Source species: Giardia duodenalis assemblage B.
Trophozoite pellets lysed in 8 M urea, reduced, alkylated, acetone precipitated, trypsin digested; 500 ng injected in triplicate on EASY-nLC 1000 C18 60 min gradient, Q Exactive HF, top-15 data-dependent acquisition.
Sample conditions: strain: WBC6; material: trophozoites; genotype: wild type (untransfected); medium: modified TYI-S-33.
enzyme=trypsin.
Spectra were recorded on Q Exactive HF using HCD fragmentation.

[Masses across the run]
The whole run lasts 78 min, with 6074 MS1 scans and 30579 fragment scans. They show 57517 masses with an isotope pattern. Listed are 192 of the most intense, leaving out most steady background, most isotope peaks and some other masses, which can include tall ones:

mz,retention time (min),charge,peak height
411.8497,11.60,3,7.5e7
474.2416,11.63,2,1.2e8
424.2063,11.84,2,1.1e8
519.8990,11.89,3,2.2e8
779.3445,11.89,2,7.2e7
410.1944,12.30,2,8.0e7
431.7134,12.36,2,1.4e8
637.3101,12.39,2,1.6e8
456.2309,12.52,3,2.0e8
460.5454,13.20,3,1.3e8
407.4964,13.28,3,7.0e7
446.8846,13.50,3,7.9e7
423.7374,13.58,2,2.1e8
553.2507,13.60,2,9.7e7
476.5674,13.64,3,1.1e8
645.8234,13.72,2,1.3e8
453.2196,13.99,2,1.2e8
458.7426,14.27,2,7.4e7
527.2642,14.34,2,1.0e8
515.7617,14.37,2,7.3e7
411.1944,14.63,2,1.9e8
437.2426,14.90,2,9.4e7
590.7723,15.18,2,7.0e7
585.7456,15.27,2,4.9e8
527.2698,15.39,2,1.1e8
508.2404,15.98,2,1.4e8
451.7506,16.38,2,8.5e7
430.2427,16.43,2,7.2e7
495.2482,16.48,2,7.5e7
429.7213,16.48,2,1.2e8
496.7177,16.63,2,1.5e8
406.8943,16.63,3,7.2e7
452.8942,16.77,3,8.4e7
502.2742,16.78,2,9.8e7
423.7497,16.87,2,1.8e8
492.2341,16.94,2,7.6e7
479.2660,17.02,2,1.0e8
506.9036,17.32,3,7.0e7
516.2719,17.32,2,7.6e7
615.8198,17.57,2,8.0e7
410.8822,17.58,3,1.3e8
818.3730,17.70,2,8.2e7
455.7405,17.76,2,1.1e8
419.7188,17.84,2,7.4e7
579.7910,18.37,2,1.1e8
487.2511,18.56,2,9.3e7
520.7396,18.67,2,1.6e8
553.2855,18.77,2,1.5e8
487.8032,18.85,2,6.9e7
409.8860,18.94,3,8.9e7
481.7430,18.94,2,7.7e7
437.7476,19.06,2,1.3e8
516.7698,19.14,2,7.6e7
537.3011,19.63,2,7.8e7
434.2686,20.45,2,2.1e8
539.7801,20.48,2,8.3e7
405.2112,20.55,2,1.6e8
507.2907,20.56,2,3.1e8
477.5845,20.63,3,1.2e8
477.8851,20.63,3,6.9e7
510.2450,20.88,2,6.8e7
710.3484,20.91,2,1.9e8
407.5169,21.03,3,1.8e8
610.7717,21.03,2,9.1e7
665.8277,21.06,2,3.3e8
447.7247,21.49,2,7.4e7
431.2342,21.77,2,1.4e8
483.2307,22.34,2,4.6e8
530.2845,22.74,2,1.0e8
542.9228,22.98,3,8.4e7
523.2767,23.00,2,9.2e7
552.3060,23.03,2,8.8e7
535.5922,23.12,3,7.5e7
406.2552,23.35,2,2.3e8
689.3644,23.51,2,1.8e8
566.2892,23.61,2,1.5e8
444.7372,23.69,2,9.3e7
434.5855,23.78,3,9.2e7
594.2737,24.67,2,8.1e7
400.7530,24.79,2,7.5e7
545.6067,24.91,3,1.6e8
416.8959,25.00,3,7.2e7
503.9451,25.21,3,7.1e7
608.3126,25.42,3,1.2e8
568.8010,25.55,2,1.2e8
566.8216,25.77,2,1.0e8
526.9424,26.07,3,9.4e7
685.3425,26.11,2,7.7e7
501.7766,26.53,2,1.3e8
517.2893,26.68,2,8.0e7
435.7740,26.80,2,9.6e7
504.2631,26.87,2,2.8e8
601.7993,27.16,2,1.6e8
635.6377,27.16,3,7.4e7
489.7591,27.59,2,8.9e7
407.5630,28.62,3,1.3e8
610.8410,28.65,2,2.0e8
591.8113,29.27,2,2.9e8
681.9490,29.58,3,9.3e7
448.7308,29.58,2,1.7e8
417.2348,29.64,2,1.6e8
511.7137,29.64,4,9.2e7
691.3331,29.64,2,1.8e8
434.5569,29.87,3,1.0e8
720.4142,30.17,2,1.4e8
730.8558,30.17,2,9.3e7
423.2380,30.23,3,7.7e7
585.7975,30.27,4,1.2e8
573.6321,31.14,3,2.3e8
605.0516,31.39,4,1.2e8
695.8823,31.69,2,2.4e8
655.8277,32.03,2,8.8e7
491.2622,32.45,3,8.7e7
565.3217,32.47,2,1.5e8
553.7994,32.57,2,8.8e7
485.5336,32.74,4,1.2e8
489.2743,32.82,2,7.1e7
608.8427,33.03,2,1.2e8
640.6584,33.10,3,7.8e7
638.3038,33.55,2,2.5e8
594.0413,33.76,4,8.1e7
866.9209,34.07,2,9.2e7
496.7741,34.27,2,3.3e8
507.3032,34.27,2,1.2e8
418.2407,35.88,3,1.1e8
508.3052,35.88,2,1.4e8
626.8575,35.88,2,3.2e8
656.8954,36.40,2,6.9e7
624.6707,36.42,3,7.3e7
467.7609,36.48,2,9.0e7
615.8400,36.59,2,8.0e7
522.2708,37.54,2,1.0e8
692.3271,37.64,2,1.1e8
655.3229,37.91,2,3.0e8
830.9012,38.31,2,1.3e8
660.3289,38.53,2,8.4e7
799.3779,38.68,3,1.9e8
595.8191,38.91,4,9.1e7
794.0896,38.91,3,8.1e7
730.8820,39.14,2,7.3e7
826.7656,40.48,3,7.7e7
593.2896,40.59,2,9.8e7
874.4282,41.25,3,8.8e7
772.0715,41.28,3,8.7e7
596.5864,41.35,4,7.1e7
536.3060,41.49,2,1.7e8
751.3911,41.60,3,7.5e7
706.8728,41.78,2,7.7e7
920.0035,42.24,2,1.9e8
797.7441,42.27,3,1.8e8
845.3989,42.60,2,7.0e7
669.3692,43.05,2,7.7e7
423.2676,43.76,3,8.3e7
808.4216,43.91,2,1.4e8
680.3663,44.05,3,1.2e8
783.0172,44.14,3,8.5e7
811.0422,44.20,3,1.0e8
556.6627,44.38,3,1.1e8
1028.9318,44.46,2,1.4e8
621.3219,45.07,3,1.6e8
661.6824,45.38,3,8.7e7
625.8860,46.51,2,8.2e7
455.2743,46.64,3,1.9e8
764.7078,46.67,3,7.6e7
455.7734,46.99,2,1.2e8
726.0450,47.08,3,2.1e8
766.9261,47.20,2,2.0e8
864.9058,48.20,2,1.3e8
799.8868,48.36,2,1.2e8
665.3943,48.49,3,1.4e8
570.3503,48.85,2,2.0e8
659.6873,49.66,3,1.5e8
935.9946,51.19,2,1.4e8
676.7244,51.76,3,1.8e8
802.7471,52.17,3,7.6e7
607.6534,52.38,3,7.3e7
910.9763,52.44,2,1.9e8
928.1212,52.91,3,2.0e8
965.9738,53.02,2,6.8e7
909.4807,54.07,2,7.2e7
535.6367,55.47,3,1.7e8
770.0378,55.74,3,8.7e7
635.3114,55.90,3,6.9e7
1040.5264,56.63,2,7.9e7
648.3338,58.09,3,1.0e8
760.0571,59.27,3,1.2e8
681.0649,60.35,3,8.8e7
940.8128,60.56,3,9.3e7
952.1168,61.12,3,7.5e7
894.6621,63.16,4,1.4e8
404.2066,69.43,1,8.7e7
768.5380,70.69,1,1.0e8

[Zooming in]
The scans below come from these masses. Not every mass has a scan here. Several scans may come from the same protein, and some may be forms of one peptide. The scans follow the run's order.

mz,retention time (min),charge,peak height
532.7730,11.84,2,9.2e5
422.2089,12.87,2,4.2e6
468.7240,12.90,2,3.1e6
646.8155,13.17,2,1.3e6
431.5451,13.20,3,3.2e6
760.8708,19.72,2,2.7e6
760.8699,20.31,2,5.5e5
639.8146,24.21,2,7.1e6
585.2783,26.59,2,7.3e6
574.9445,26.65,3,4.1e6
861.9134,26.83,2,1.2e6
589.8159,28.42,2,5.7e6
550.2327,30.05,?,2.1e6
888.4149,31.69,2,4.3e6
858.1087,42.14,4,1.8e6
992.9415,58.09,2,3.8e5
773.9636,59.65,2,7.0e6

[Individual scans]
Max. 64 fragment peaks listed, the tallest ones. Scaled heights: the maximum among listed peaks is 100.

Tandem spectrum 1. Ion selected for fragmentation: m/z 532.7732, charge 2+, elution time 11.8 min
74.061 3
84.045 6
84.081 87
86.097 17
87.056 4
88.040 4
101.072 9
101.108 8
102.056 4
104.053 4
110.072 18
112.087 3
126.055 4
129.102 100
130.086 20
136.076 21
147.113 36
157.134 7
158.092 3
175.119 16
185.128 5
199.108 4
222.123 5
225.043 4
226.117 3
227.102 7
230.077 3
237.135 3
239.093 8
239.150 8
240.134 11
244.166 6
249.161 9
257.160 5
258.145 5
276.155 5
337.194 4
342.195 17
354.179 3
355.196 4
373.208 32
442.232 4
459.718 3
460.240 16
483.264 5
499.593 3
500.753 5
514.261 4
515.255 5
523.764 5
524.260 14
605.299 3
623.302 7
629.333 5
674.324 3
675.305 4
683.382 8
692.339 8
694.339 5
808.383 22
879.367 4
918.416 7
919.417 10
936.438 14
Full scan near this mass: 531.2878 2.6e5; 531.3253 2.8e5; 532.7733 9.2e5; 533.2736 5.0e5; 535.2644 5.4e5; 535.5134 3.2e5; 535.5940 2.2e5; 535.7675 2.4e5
Annotated peaks:
y1-H2O	129.102
immonium K-NH3	84.081
y1	147.113
y3	373.208
y7	808.383
immonium Y	136.076
y1-NH3	130.086
y4	460.240
p-NH3 2+	524.260
y8	936.438
b2-NH3	240.134
y8-NH3	919.417
immonium Q	101.072
b2-H2O	239.150
b6	692.339
a1	101.108
internal PE	227.102
y5	623.302
immonium E-H2O	84.045
p-H2O 2+	523.764
y6	694.339
b2	257.160
y2-H2O	258.145
y2	276.155
y4-H2O	442.232
internal PE-CO	199.108
y3-H2O	355.196
immonium E	102.056
immonium N	87.056
b6-NH3	675.305
b3-NH3	354.179
b8 2+	459.718
b5	605.299
b6-H2O	674.324
Proposed sequence: KQNAYSPEK [0.99]
Protein: Stress-induced-phosphoprotein 1/ putative TPR repeat family protein (QR46_0123, A0A132P0E7)

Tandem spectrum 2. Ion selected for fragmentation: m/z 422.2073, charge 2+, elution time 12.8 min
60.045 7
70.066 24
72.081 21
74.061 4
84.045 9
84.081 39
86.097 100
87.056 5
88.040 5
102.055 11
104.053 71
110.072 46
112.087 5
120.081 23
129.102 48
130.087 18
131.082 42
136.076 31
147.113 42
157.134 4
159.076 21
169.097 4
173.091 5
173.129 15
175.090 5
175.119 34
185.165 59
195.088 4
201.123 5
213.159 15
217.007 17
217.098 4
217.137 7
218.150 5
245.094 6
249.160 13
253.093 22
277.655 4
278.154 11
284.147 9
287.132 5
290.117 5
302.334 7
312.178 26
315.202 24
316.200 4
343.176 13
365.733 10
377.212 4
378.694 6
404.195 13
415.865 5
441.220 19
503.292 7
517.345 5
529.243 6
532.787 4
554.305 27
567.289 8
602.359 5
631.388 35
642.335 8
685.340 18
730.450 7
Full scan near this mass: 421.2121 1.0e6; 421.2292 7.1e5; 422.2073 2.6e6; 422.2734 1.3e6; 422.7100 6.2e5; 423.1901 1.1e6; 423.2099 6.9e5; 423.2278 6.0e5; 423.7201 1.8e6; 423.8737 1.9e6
Annotated peaks:
immonium L/I	86.097
immonium M	104.053
immonium H	110.072
a2	131.082
y1	175.119
y4	554.305
y2	312.178
b2	159.076
y3	441.220
y5	685.340
y5 2+	343.176
immonium E	102.055
immonium E-H2O	84.045
a1	60.045
y6 2+	378.694
immonium R-NH3	112.087
b3	290.117
y4 2+	277.655
Proposed sequence: SAMLEHR [0.90]
Protein: Stress-induced-phosphoprotein 1/ putative TPR repeat family protein (QR46_0123, A0A132P0E7)

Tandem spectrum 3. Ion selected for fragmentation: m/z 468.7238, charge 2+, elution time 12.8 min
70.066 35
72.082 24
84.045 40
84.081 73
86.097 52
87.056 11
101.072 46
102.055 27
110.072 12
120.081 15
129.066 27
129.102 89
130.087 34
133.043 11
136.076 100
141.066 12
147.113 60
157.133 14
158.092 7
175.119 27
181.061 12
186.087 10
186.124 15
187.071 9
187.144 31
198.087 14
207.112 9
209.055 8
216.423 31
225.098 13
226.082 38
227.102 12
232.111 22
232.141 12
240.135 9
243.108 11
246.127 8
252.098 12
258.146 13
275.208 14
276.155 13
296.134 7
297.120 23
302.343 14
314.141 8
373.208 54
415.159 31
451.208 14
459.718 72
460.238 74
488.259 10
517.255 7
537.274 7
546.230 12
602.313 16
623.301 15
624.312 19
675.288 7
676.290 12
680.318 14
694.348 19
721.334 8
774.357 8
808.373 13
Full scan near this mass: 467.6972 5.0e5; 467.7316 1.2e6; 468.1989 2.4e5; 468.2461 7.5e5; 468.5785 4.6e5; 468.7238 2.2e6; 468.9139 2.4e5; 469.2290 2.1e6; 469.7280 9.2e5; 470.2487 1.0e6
Relative to scan 1, the neutral mass is about 128.10 Da lighter. The peaks in common include that scan's y1, y2, y3, y4, y5, y6 and y7.
Annotated peaks:
immonium Y	136.076
y1-H2O	129.102
y4	460.238
immonium K-NH3	84.081
p-H2O 2+	459.718
y1	147.113
y3	373.208
a1	101.072
immonium E-H2O	84.045
b2-NH3	226.082
immonium P	70.066
y1-NH3	130.087
immonium E	102.055
b3-NH3	297.120
y6	694.348
y5	623.301
y7	808.373
b2-H2O	225.098
y2	276.155
y2-H2O	258.146
b5-H2O	546.230
internal PE	227.102
immonium N	87.056
b2	243.108
internal NA	186.087
b3	314.141
internal NA-CO	158.092
b3-H2O	296.134
Proposed sequence: QNAYSPEK [0.99]
Protein: Stress-induced-phosphoprotein 1/ putative TPR repeat family protein (QR46_0123, A0A132P0E7)

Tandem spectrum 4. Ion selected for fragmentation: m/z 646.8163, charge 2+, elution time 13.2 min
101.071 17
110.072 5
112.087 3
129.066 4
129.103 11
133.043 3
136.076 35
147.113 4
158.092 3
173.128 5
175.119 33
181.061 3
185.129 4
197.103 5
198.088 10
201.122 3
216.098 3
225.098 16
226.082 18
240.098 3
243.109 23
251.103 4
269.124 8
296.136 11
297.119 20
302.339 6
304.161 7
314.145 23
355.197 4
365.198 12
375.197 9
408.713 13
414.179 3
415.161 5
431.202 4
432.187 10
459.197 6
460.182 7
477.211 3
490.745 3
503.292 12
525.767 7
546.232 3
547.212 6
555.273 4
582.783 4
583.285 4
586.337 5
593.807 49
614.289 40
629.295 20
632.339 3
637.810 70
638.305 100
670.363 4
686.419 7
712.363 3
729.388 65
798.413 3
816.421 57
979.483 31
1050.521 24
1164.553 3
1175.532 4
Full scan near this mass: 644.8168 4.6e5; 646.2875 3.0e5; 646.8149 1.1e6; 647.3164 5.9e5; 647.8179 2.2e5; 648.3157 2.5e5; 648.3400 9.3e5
Compared with scan 3, the neutral mass is about 356.18 Da heavier. Shared peaks include that scan's b2 and b3. Moved by the same mass: that scan's y1 to 503.292 (y4 here), y2 to 632.339 (y5 here), y3 to 729.388 (y6 here), y4 to 816.421 (y7 here), y5 to 979.483 (y8 here).
Annotated peaks:
p-NH3 2+	638.305
p-H2O 2+	637.810
y6	729.388
y7	816.421
immonium Y	136.076
y1	175.119
y8	979.483
y9	1050.521
b3	314.145
b2	243.109
b3-NH3	297.119
b2-NH3	226.082
a1	101.071
b2-H2O	225.098
y7 2+	408.713
y6 2+	365.198
y4	503.292
b3-H2O	296.136
y3	375.197
y9 2+	525.767
y2	304.161
b4-NH3	460.182
b5-NH3	547.212
b4-H2O	459.197
internal PEKAE	555.273
internal YS	251.103
internal PEK	355.197
y10 2+ M+1	583.285
y10 2+	582.783
y5	632.339
y10	1164.553
y1-NH3	158.092
y7-H2O	798.413
b4	477.211
immonium R-NH3	112.087
y6-NH3	712.363
b5-H2O	546.232
Proposed sequence: QNAYSPEKAER [0.99]
Protein: Stress-induced-phosphoprotein 1/ putative TPR repeat family protein (QR46_0123, A0A132P0E7)

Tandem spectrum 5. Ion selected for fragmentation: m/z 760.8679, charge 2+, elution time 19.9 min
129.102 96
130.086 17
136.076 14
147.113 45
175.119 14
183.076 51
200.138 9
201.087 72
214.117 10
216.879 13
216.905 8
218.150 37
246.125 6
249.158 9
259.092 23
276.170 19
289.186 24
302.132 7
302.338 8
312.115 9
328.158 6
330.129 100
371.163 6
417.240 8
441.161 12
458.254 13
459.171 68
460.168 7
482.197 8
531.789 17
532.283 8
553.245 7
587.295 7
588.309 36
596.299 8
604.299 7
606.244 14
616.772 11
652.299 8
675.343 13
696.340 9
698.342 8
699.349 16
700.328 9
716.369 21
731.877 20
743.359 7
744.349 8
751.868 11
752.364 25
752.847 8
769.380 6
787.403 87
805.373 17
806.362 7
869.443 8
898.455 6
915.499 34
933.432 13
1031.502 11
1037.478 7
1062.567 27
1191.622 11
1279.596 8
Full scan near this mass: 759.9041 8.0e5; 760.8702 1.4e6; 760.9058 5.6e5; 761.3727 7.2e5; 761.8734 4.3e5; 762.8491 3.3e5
Annotated peaks:
b3	330.129
y1-H2O	129.102
y8	787.403
b2	201.087
b4	459.171
b2-H2O	183.076
y1	147.113
y2	218.150
y6	588.309
y9	915.499
y10	1062.567
p-NH3 2+	752.364
y3	289.186
internal EE	259.092
y7	716.369
internal FK	276.170
y10 2+	531.789
y1-NH3	130.086
b7	805.373
y7-NH3	699.349
b5	606.244
b8	933.432
y9 2+	458.254
b4-H2O	441.161
y11	1191.622
p-H2O 2+	751.868
b3-H2O	312.115
y2-H2O	200.138
y13 2+	696.340
y4	417.240
b12 2+	652.299
a3	302.132
Proposed sequence: (+42.01)-SAEEFKAQGNQAAK [0.99]
Protein: Stress-induced-phosphoprotein 1/ putative TPR repeat family protein (QR46_0123, A0A132P0E7)

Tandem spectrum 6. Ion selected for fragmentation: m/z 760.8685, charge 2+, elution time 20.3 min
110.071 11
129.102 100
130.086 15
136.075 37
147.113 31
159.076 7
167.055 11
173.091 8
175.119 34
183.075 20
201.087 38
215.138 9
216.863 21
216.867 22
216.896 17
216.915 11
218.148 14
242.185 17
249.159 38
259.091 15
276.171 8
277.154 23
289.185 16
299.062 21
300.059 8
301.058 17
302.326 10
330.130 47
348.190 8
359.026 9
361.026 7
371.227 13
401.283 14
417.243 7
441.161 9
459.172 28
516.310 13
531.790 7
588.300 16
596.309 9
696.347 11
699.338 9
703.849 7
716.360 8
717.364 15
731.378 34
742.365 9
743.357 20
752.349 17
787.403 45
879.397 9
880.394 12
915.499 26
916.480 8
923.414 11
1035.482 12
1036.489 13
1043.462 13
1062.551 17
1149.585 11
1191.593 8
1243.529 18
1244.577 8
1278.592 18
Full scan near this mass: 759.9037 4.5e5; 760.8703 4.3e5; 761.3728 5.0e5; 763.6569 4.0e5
Same precursor as scan 5 and at about the same time. The peaks in common include scan 5's y4, y6, y7, y8, y9, y10, y10 2+ and y13 2+.
Annotated peaks:
y1-H2O	129.102
b3	330.130
y8	787.403
b2	201.087
y1	147.113
b4	459.172
y9	915.499
b2-H2O	183.075
p-NH3 2+	752.349
y10	1062.551
y3	289.185
y6	588.300
y1-NH3	130.086
y2	218.148
y13 2+	696.347
y11 2+	596.309
y7-NH3	699.338
b4-H2O	441.161
y11	1191.593
a2	173.091
y7	716.360
y4	417.243
y10 2+	531.790
Proposed sequence: (+42.01)-SAEEFKAQGNQAAK [0.99]
Protein: Stress-induced-phosphoprotein 1/ putative TPR repeat family protein (QR46_0123, A0A132P0E7)

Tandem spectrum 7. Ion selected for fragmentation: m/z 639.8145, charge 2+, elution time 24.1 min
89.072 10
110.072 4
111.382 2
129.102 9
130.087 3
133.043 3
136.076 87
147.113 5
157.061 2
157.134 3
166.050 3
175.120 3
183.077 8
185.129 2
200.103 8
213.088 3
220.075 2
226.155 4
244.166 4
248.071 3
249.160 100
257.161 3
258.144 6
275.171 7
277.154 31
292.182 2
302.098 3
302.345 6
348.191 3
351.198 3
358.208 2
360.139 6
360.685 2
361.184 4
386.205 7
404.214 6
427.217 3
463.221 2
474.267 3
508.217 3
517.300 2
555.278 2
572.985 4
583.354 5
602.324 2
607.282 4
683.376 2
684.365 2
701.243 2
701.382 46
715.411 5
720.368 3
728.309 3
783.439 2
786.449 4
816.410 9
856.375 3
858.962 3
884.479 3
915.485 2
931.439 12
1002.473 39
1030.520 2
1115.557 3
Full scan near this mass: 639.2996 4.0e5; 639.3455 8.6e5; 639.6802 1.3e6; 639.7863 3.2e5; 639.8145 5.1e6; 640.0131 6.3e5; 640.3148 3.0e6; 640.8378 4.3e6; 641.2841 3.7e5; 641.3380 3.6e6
Annotated peaks:
a2	249.160
immonium Y	136.076
y6	701.382
y9	1002.473
b2	277.154
y8	931.439
y1-H2O	129.102
y7	816.410
y3-H2O	386.205
y2	275.171
y3	404.214
y2-NH3	258.144
y1	147.113
internal PSLE	427.217
y2-H2O	257.161
internal ADD	302.098
b3	348.191
y6 2+	351.198
y1-NH3	130.087
internal LA-CO	157.134
internal DP	213.088
y10	1115.557
internal PSLEQ	555.278
internal LA	185.129
b4	463.221
y4	517.300
y6-H2O	683.376
Proposed sequence: YLADDPSLEQK [0.99]
Protein: Stress-induced-phosphoprotein 1/ putative TPR repeat family protein (QR46_0123, A0A132P0E7)

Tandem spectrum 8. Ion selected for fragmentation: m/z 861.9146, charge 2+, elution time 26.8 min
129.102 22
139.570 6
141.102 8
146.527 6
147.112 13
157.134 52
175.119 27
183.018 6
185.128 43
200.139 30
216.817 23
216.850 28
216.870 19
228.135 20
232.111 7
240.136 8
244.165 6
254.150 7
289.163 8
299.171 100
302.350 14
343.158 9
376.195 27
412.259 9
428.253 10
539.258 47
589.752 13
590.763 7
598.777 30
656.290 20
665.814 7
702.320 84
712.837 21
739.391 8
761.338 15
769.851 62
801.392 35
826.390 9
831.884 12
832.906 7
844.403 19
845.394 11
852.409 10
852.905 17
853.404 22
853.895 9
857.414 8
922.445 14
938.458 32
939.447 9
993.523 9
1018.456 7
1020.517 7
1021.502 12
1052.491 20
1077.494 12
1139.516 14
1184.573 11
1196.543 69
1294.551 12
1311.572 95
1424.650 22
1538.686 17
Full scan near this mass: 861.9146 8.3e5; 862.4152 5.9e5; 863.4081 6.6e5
Annotated peaks:
b3	299.171
y11	1311.572
y5	702.320
y10	1196.543
y13 2+	769.851
a2	157.134
y4	539.258
b2	185.128
y6	801.392
y7	938.458
y10 2+	598.777
internal IN-CO	200.139
y1	175.119
y3	376.195
y12	1424.650
p-NH3 2+	853.404
y12 2+	712.837
internal IN	228.135
y8	1052.491
y11 2+	656.290
p-H2O 2+	852.905
y13	1538.686
y13-NH3 2+	761.338
b9	922.445
y9	1139.516
b10	1021.502
y11-NH3	1294.551
b11	1184.573
b4	412.259
y14 2+	826.390
y2	289.163
b12-NH3 2+	665.814
Proposed sequence: AINLDGSNHVYYSNR [0.50]; alternatively AINIDGSNHVYYSNR [0.50]
Protein: Stress-induced-phosphoprotein 1/ putative TPR repeat family protein (QR46_0123, A0A132P0E7)

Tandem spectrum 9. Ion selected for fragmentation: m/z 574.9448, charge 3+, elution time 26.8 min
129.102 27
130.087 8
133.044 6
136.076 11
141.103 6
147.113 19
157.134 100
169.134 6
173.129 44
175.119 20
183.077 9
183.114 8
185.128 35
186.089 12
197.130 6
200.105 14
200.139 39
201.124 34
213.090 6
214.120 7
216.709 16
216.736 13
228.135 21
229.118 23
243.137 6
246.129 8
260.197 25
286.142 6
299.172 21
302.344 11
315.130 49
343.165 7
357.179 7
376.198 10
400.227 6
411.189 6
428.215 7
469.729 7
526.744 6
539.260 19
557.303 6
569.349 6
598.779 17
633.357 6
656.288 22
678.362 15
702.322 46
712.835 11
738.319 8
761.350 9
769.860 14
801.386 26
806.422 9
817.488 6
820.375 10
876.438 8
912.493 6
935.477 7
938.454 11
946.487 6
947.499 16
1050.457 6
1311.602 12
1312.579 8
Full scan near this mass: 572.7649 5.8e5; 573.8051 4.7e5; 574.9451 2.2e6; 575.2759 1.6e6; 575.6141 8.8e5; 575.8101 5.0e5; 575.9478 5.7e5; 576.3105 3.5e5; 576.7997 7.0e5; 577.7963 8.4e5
Annotated peaks:
a2	157.134
y5	702.322
b2	185.128
y6	801.386
y11 2+	656.288
b3	299.172
y1	175.119
y4	539.260
y10 2+	598.779
y13 2+	769.860
immonium Y	136.076
y12 2+	712.835
y7	938.454
y3	376.198
y13-NH3 2+	761.350
y7 2+	469.729
internal NLD	343.165
internal LDG	286.142
y8 2+	526.744
Proposed sequence: AINLDGSNHVYYSNR [0.50]; alternatively AINIDGSNHVYYSNR [0.50]
Protein: Stress-induced-phosphoprotein 1/ putative TPR repeat family protein (QR46_0123, A0A132P0E7)

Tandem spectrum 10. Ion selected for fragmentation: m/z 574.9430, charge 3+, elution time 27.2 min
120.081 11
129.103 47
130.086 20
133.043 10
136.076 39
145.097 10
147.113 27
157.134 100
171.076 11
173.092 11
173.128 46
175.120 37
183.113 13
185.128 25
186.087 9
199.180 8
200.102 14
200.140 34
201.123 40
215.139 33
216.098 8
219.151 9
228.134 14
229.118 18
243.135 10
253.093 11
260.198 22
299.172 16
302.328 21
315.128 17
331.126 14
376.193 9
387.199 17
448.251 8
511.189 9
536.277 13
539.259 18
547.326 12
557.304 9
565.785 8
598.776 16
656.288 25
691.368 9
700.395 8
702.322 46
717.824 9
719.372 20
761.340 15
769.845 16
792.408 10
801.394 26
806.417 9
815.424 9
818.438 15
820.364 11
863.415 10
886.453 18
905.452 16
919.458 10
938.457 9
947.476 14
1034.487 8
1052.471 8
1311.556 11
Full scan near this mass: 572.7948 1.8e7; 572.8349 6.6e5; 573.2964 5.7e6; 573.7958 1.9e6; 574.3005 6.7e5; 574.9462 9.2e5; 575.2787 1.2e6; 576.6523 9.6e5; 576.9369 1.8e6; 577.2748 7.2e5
Annotated peaks:
a2	157.134
y5	702.322
immonium Y	136.076
y1	175.120
y6	801.394
y11 2+	656.288
b2	185.128
y4	539.259
b3	299.172
y13 2+	769.845
y10 2+	598.776
y13-NH3 2+	761.340
y11	1311.556
b13 2+	717.824
y7	938.457
y3	376.193
y8	1052.471
y8-H2O	1034.487
Proposed sequence: AINLDGSNHVYYSNR [0.50]; alternatively AINIDGSNHVYYSNR [0.50]
Protein: Stress-induced-phosphoprotein 1/ putative TPR repeat family protein (QR46_0123, A0A132P0E7)

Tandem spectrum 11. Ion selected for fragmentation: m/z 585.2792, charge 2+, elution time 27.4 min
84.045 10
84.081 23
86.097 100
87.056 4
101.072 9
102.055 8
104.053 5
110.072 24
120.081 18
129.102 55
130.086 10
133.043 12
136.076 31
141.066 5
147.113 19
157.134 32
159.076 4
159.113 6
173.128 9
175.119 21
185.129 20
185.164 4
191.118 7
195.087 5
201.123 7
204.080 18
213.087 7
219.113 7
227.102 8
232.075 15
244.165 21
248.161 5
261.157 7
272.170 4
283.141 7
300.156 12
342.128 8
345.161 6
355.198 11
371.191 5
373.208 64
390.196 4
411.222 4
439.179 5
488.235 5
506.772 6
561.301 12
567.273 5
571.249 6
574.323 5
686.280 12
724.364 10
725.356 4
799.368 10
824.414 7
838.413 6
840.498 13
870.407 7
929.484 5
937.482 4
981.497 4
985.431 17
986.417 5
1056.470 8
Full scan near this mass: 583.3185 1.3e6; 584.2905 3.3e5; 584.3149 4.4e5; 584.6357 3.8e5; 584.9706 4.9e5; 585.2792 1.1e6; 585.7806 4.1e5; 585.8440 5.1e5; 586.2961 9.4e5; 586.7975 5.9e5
Annotated peaks:
immonium L/I	86.097
y1-H2O	129.102
a2	157.134
immonium Y	136.076
immonium K-NH3	84.081
b2	185.129
y1	147.113
y8	985.431
y5	686.280
b3	300.156
immonium C(cam)	133.043
y1-NH3	130.086
y6	799.368
y9	1056.470
y7	870.407
y4	571.249
y2	248.161
b4	371.191
y3	411.222
Proposed sequence: LADAIDC(+57.02)YTK [0.99]
Protein: Stress-induced-phosphoprotein 1/ putative TPR repeat family protein (QR46_0123, A0A132P0E7)

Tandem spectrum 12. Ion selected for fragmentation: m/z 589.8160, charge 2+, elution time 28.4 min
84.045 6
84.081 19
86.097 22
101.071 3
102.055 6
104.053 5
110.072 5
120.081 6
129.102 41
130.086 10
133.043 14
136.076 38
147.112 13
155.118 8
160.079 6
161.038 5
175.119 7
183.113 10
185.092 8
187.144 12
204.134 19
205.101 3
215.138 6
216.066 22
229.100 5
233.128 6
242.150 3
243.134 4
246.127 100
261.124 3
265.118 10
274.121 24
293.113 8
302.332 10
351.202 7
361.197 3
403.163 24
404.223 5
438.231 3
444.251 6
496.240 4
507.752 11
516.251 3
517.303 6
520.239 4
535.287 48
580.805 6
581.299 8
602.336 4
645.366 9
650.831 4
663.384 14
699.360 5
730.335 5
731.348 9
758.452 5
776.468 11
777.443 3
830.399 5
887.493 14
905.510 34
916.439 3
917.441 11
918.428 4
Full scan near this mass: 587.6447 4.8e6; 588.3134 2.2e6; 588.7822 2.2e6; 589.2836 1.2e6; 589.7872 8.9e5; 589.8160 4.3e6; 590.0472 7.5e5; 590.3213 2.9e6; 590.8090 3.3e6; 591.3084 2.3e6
Annotated peaks:
a2	246.127
y5	535.287
y1-H2O	129.102
y8	905.510
b2	274.121
b3	403.163
immonium L/I	86.097
y2	204.134
immonium K-NH3	84.081
a1	133.043
y8-H2O	887.493
y6	663.384
y1	147.112
b9-H2O 2+	507.752
y7	776.468
y1-NH3	130.086
y6-H2O	645.366
p-NH3 2+	581.299
internal PS	185.092
y3	351.202
y8-H2O 2+	444.251
p-H2O 2+	580.805
internal IE-CO	215.138
immonium E	102.055
immonium E-H2O	84.045
immonium F	120.081
y7-H2O	758.452
internal IE	243.134
y4	438.231
b4	516.251
Proposed sequence: C(+57.02)IELKPSFGK [0.99]
Protein: Stress-induced-phosphoprotein 1/ putative TPR repeat family protein (QR46_0123, A0A132P0E7)

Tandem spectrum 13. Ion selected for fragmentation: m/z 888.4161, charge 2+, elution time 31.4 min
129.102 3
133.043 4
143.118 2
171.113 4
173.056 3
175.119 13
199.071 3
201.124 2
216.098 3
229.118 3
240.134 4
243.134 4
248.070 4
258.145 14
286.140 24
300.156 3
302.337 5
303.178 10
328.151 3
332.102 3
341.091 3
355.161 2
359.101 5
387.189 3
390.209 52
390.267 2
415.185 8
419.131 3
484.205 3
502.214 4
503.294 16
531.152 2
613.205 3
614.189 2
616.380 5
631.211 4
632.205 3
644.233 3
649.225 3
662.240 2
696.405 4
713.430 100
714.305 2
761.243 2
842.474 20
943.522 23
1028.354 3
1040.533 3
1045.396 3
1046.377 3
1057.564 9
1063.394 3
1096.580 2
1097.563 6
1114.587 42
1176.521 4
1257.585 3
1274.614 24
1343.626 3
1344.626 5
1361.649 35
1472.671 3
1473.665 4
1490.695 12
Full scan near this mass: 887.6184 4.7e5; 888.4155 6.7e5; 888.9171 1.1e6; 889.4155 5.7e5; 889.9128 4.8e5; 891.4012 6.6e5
Annotated peaks:
y6	713.430
y3	390.209
y10	1114.587
y12	1361.649
b3	286.140
y11	1274.614
y8	943.522
y7	842.474
y4	503.294
a3	258.145
y1	175.119
y13	1490.695
y2	303.178
y9	1057.564
b4	415.185
y10-NH3	1097.563
y12-NH3	1344.626
y5	616.380
internal SC(+57.02)	248.070
immonium C(cam)	133.043
y6-NH3	696.405
internal IE	243.134
b14	1473.665
internal GI	171.113
b5	502.214
y12-H2O	1343.626
b6-H2O	644.233
internal TEP	328.151
internal GIE	300.156
b10-NH3	1046.377
b10	1063.394
a4	387.189
internal NT	216.098
y9-NH3	1040.533
b2	173.056
internal C(+57.02)GN	332.102
y11-NH3	1257.585
b5-H2O	484.205
b10-H2O	1045.396
y13-H2O	1472.671
internal LS	201.124
b6	662.240
y10-H2O	1096.580
internal GI-CO	143.118
Proposed sequence: DGIESC(+57.02)GNTEPLLSQR [0.99]
Protein: Stress-induced-phosphoprotein 1/ putative TPR repeat family protein (QR46_0123, A0A132P0E7)

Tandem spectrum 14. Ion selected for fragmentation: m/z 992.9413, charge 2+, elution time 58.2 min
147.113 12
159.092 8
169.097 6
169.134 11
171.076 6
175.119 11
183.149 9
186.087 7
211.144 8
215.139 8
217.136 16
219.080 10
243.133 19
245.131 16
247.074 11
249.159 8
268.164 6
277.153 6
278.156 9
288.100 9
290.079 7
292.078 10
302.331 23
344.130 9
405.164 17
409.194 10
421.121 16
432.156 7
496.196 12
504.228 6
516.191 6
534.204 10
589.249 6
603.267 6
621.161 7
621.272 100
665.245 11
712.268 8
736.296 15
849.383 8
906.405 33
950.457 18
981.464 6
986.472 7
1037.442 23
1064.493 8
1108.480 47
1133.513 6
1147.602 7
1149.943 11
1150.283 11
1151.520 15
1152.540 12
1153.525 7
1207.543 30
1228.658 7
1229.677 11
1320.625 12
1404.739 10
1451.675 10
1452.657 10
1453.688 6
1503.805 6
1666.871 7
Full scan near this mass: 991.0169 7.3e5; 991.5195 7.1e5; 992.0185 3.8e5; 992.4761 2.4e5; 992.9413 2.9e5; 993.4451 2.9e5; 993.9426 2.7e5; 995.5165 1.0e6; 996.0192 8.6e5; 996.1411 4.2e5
Annotated peaks:
y5	621.272
y10	1108.480
y8	906.405
y11	1207.543
y9	1037.442
internal C(+57.02)ML	405.164
internal MEC(+57.02)	421.121
b2	245.131
a2	217.136
y6	736.296
y12	1320.625
y1	147.113
b5	665.245
internal DM	247.074
y3	409.194
internal DM-CO	219.080
y13	1451.675
internal C(+57.02)M	292.078
b4	534.204
y2	278.156
internal PDM	344.130
y7	849.383
internal EC(+57.02)	290.079
y5-H2O	603.267
internal C(+57.02)MLV	504.228
b4-H2O	516.191
Proposed sequence: LMEC(+57.02)MLVAMGIDPDMMK [0.98]
Protein: Stress-induced-phosphoprotein 1/ putative TPR repeat family protein (QR46_0123, A0A132P0E7)

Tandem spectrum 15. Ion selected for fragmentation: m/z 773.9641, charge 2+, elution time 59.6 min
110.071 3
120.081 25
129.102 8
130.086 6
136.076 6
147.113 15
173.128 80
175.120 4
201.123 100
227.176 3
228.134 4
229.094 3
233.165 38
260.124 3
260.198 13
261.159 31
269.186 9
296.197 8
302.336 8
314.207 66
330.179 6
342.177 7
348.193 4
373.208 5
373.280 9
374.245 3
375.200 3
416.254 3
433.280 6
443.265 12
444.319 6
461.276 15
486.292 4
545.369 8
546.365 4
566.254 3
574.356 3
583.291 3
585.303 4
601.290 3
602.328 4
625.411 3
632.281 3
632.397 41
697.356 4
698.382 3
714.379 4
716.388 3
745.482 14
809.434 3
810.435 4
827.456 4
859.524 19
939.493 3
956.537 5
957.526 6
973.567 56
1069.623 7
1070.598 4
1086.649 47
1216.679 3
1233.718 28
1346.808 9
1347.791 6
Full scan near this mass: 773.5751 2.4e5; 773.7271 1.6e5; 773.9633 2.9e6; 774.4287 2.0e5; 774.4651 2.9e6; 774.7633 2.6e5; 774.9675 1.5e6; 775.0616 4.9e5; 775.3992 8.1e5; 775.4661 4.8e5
Annotated peaks:
b2	201.123
a2	173.128
b3	314.207
y9	973.567
y10	1086.649
y6	632.397
internal LF-CO	233.165
internal LF	261.159
y11	1233.718
immonium F	120.081
y8	859.524
y1	147.113
b4	461.276
y7	745.482
y2	260.198
b4-H2O	443.265
y12	1346.808
y3	373.280
y1-H2O	129.102
b3-H2O	296.197
y5	545.369
internal LNN	342.177
y10-NH3	1069.623
y1-NH3	130.086
a4	433.280
y4	444.319
y9-NH3	956.537
internal ISTA	373.208
internal LN	228.134
a5	546.365
internal ILF	374.245
internal FLN	375.200
internal IL	227.176
internal STA	260.124
b5	574.356
internal NN	229.094
Proposed sequence: SILFLNNISTALLK [0.99]
Protein: Stress-induced-phosphoprotein 1/ putative TPR repeat family protein (QR46_0123, A0A132P0E7)

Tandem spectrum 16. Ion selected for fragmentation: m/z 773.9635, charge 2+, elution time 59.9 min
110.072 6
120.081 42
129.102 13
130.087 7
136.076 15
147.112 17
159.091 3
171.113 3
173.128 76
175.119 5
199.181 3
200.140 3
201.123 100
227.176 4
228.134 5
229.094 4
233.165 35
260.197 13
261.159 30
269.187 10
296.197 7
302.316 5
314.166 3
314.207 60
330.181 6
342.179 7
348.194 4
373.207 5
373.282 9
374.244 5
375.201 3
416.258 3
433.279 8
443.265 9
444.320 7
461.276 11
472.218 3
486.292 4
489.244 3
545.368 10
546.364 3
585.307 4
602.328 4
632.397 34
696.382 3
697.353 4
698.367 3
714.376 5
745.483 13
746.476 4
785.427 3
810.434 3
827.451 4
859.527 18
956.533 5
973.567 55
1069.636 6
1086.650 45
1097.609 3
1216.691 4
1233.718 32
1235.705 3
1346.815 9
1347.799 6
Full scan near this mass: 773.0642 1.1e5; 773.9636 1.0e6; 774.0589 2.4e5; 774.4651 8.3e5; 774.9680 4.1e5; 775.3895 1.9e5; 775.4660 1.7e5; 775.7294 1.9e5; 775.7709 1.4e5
The same precursor as scan 15 and at about the same time. The peaks in common include scan 15's y5, y6, y7, y8, y9, y10, y11 and y12.
Annotated peaks:
b2	201.123
a2	173.128
b3	314.207
y9	973.567
y10	1086.650
immonium F	120.081
internal LF-CO	233.165
y6	632.397
y11	1233.718
internal LF	261.159
y8	859.527
y1	147.112
y7	745.483
y2	260.197
y1-H2O	129.102
b4	461.276
y5	545.368
b4-H2O	443.265
y12	1346.815
y3	373.282
a4	433.279
y1-NH3	130.087
internal LNN	342.179
y4	444.320
b3-H2O	296.197
y10-NH3	1069.636
internal ILF	374.244
internal ISTA	373.207
y9-NH3	956.533
internal LN	228.134
y11-NH3	1216.691
internal NN	229.094
internal IL	227.176
internal FLN	375.201
internal IL-CO	199.181
b7-NH3	785.427
internal FLNN	489.244
internal LN-CO	200.140
Proposed sequence: SILFLNNISTALLK [0.99]
Protein: Stress-induced-phosphoprotein 1/ putative TPR repeat family protein (QR46_0123, A0A132P0E7)

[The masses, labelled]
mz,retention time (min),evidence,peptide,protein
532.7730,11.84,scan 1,KQNAYSPEK,Stress-induced-phosphoprotein 1/ putative TPR repeat family protein (A0A132P0E7)
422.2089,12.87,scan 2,SAMLEHR,Stress-induced-phosphoprotein 1/ putative TPR repeat family protein (A0A132P0E7)
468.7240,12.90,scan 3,QNAYSPEK,Stress-induced-phosphoprotein 1/ putative TPR repeat family protein (A0A132P0E7)
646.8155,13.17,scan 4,QNAYSPEKAER,Stress-induced-phosphoprotein 1/ putative TPR repeat family protein (A0A132P0E7)
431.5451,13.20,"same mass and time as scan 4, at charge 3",QNAYSPEKAER,Stress-induced-phosphoprotein 1/ putative TPR repeat family protein (A0A132P0E7)
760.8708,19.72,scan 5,(+42.01)-SAEEFKAQGNQAAK,Stress-induced-phosphoprotein 1/ putative TPR repeat family protein (A0A132P0E7)
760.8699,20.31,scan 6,(+42.01)-SAEEFKAQGNQAAK,Stress-induced-phosphoprotein 1/ putative TPR repeat family protein (A0A132P0E7)
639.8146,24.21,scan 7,YLADDPSLEQK,Stress-induced-phosphoprotein 1/ putative TPR repeat family protein (A0A132P0E7)
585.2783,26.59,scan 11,LADAIDC(+57.02)YTK,Stress-induced-phosphoprotein 1/ putative TPR repeat family protein (A0A132P0E7)
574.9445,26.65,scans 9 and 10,AINLDGSNHVYYSNR (I or L uncertain),Stress-induced-phosphoprotein 1/ putative TPR repeat family protein (A0A132P0E7)
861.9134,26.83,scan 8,AINLDGSNHVYYSNR (I or L uncertain),Stress-induced-phosphoprotein 1/ putative TPR repeat family protein (A0A132P0E7)
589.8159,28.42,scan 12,C(+57.02)IELKPSFGK,Stress-induced-phosphoprotein 1/ putative TPR repeat family protein (A0A132P0E7)
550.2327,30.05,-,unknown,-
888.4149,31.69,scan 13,DGIESC(+57.02)GNTEPLLSQR,Stress-induced-phosphoprotein 1/ putative TPR repeat family protein (A0A132P0E7)
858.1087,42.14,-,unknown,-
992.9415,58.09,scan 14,LMEC(+57.02)MLVAMGIDPDMMK,Stress-induced-phosphoprotein 1/ putative TPR repeat family protein (A0A132P0E7)
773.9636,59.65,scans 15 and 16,SILFLNNISTALLK,Stress-induced-phosphoprotein 1/ putative TPR repeat family protein (A0A132P0E7)

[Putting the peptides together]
- Scans 1, 2, 3, 4, 5, 6, 7, 8, 9, 10, 11, 12, 13, 14, 15 and 16: 12 peptides of Stress-induced-phosphoprotein 1/ putative TPR repeat family protein (QR46_0123, A0A132P0E7). These scans cover residues 2-15, 19-43, 63-72, 96-111, 156-166, 187-203, 273-286, 342-348 and 368-379 of its 588 residues.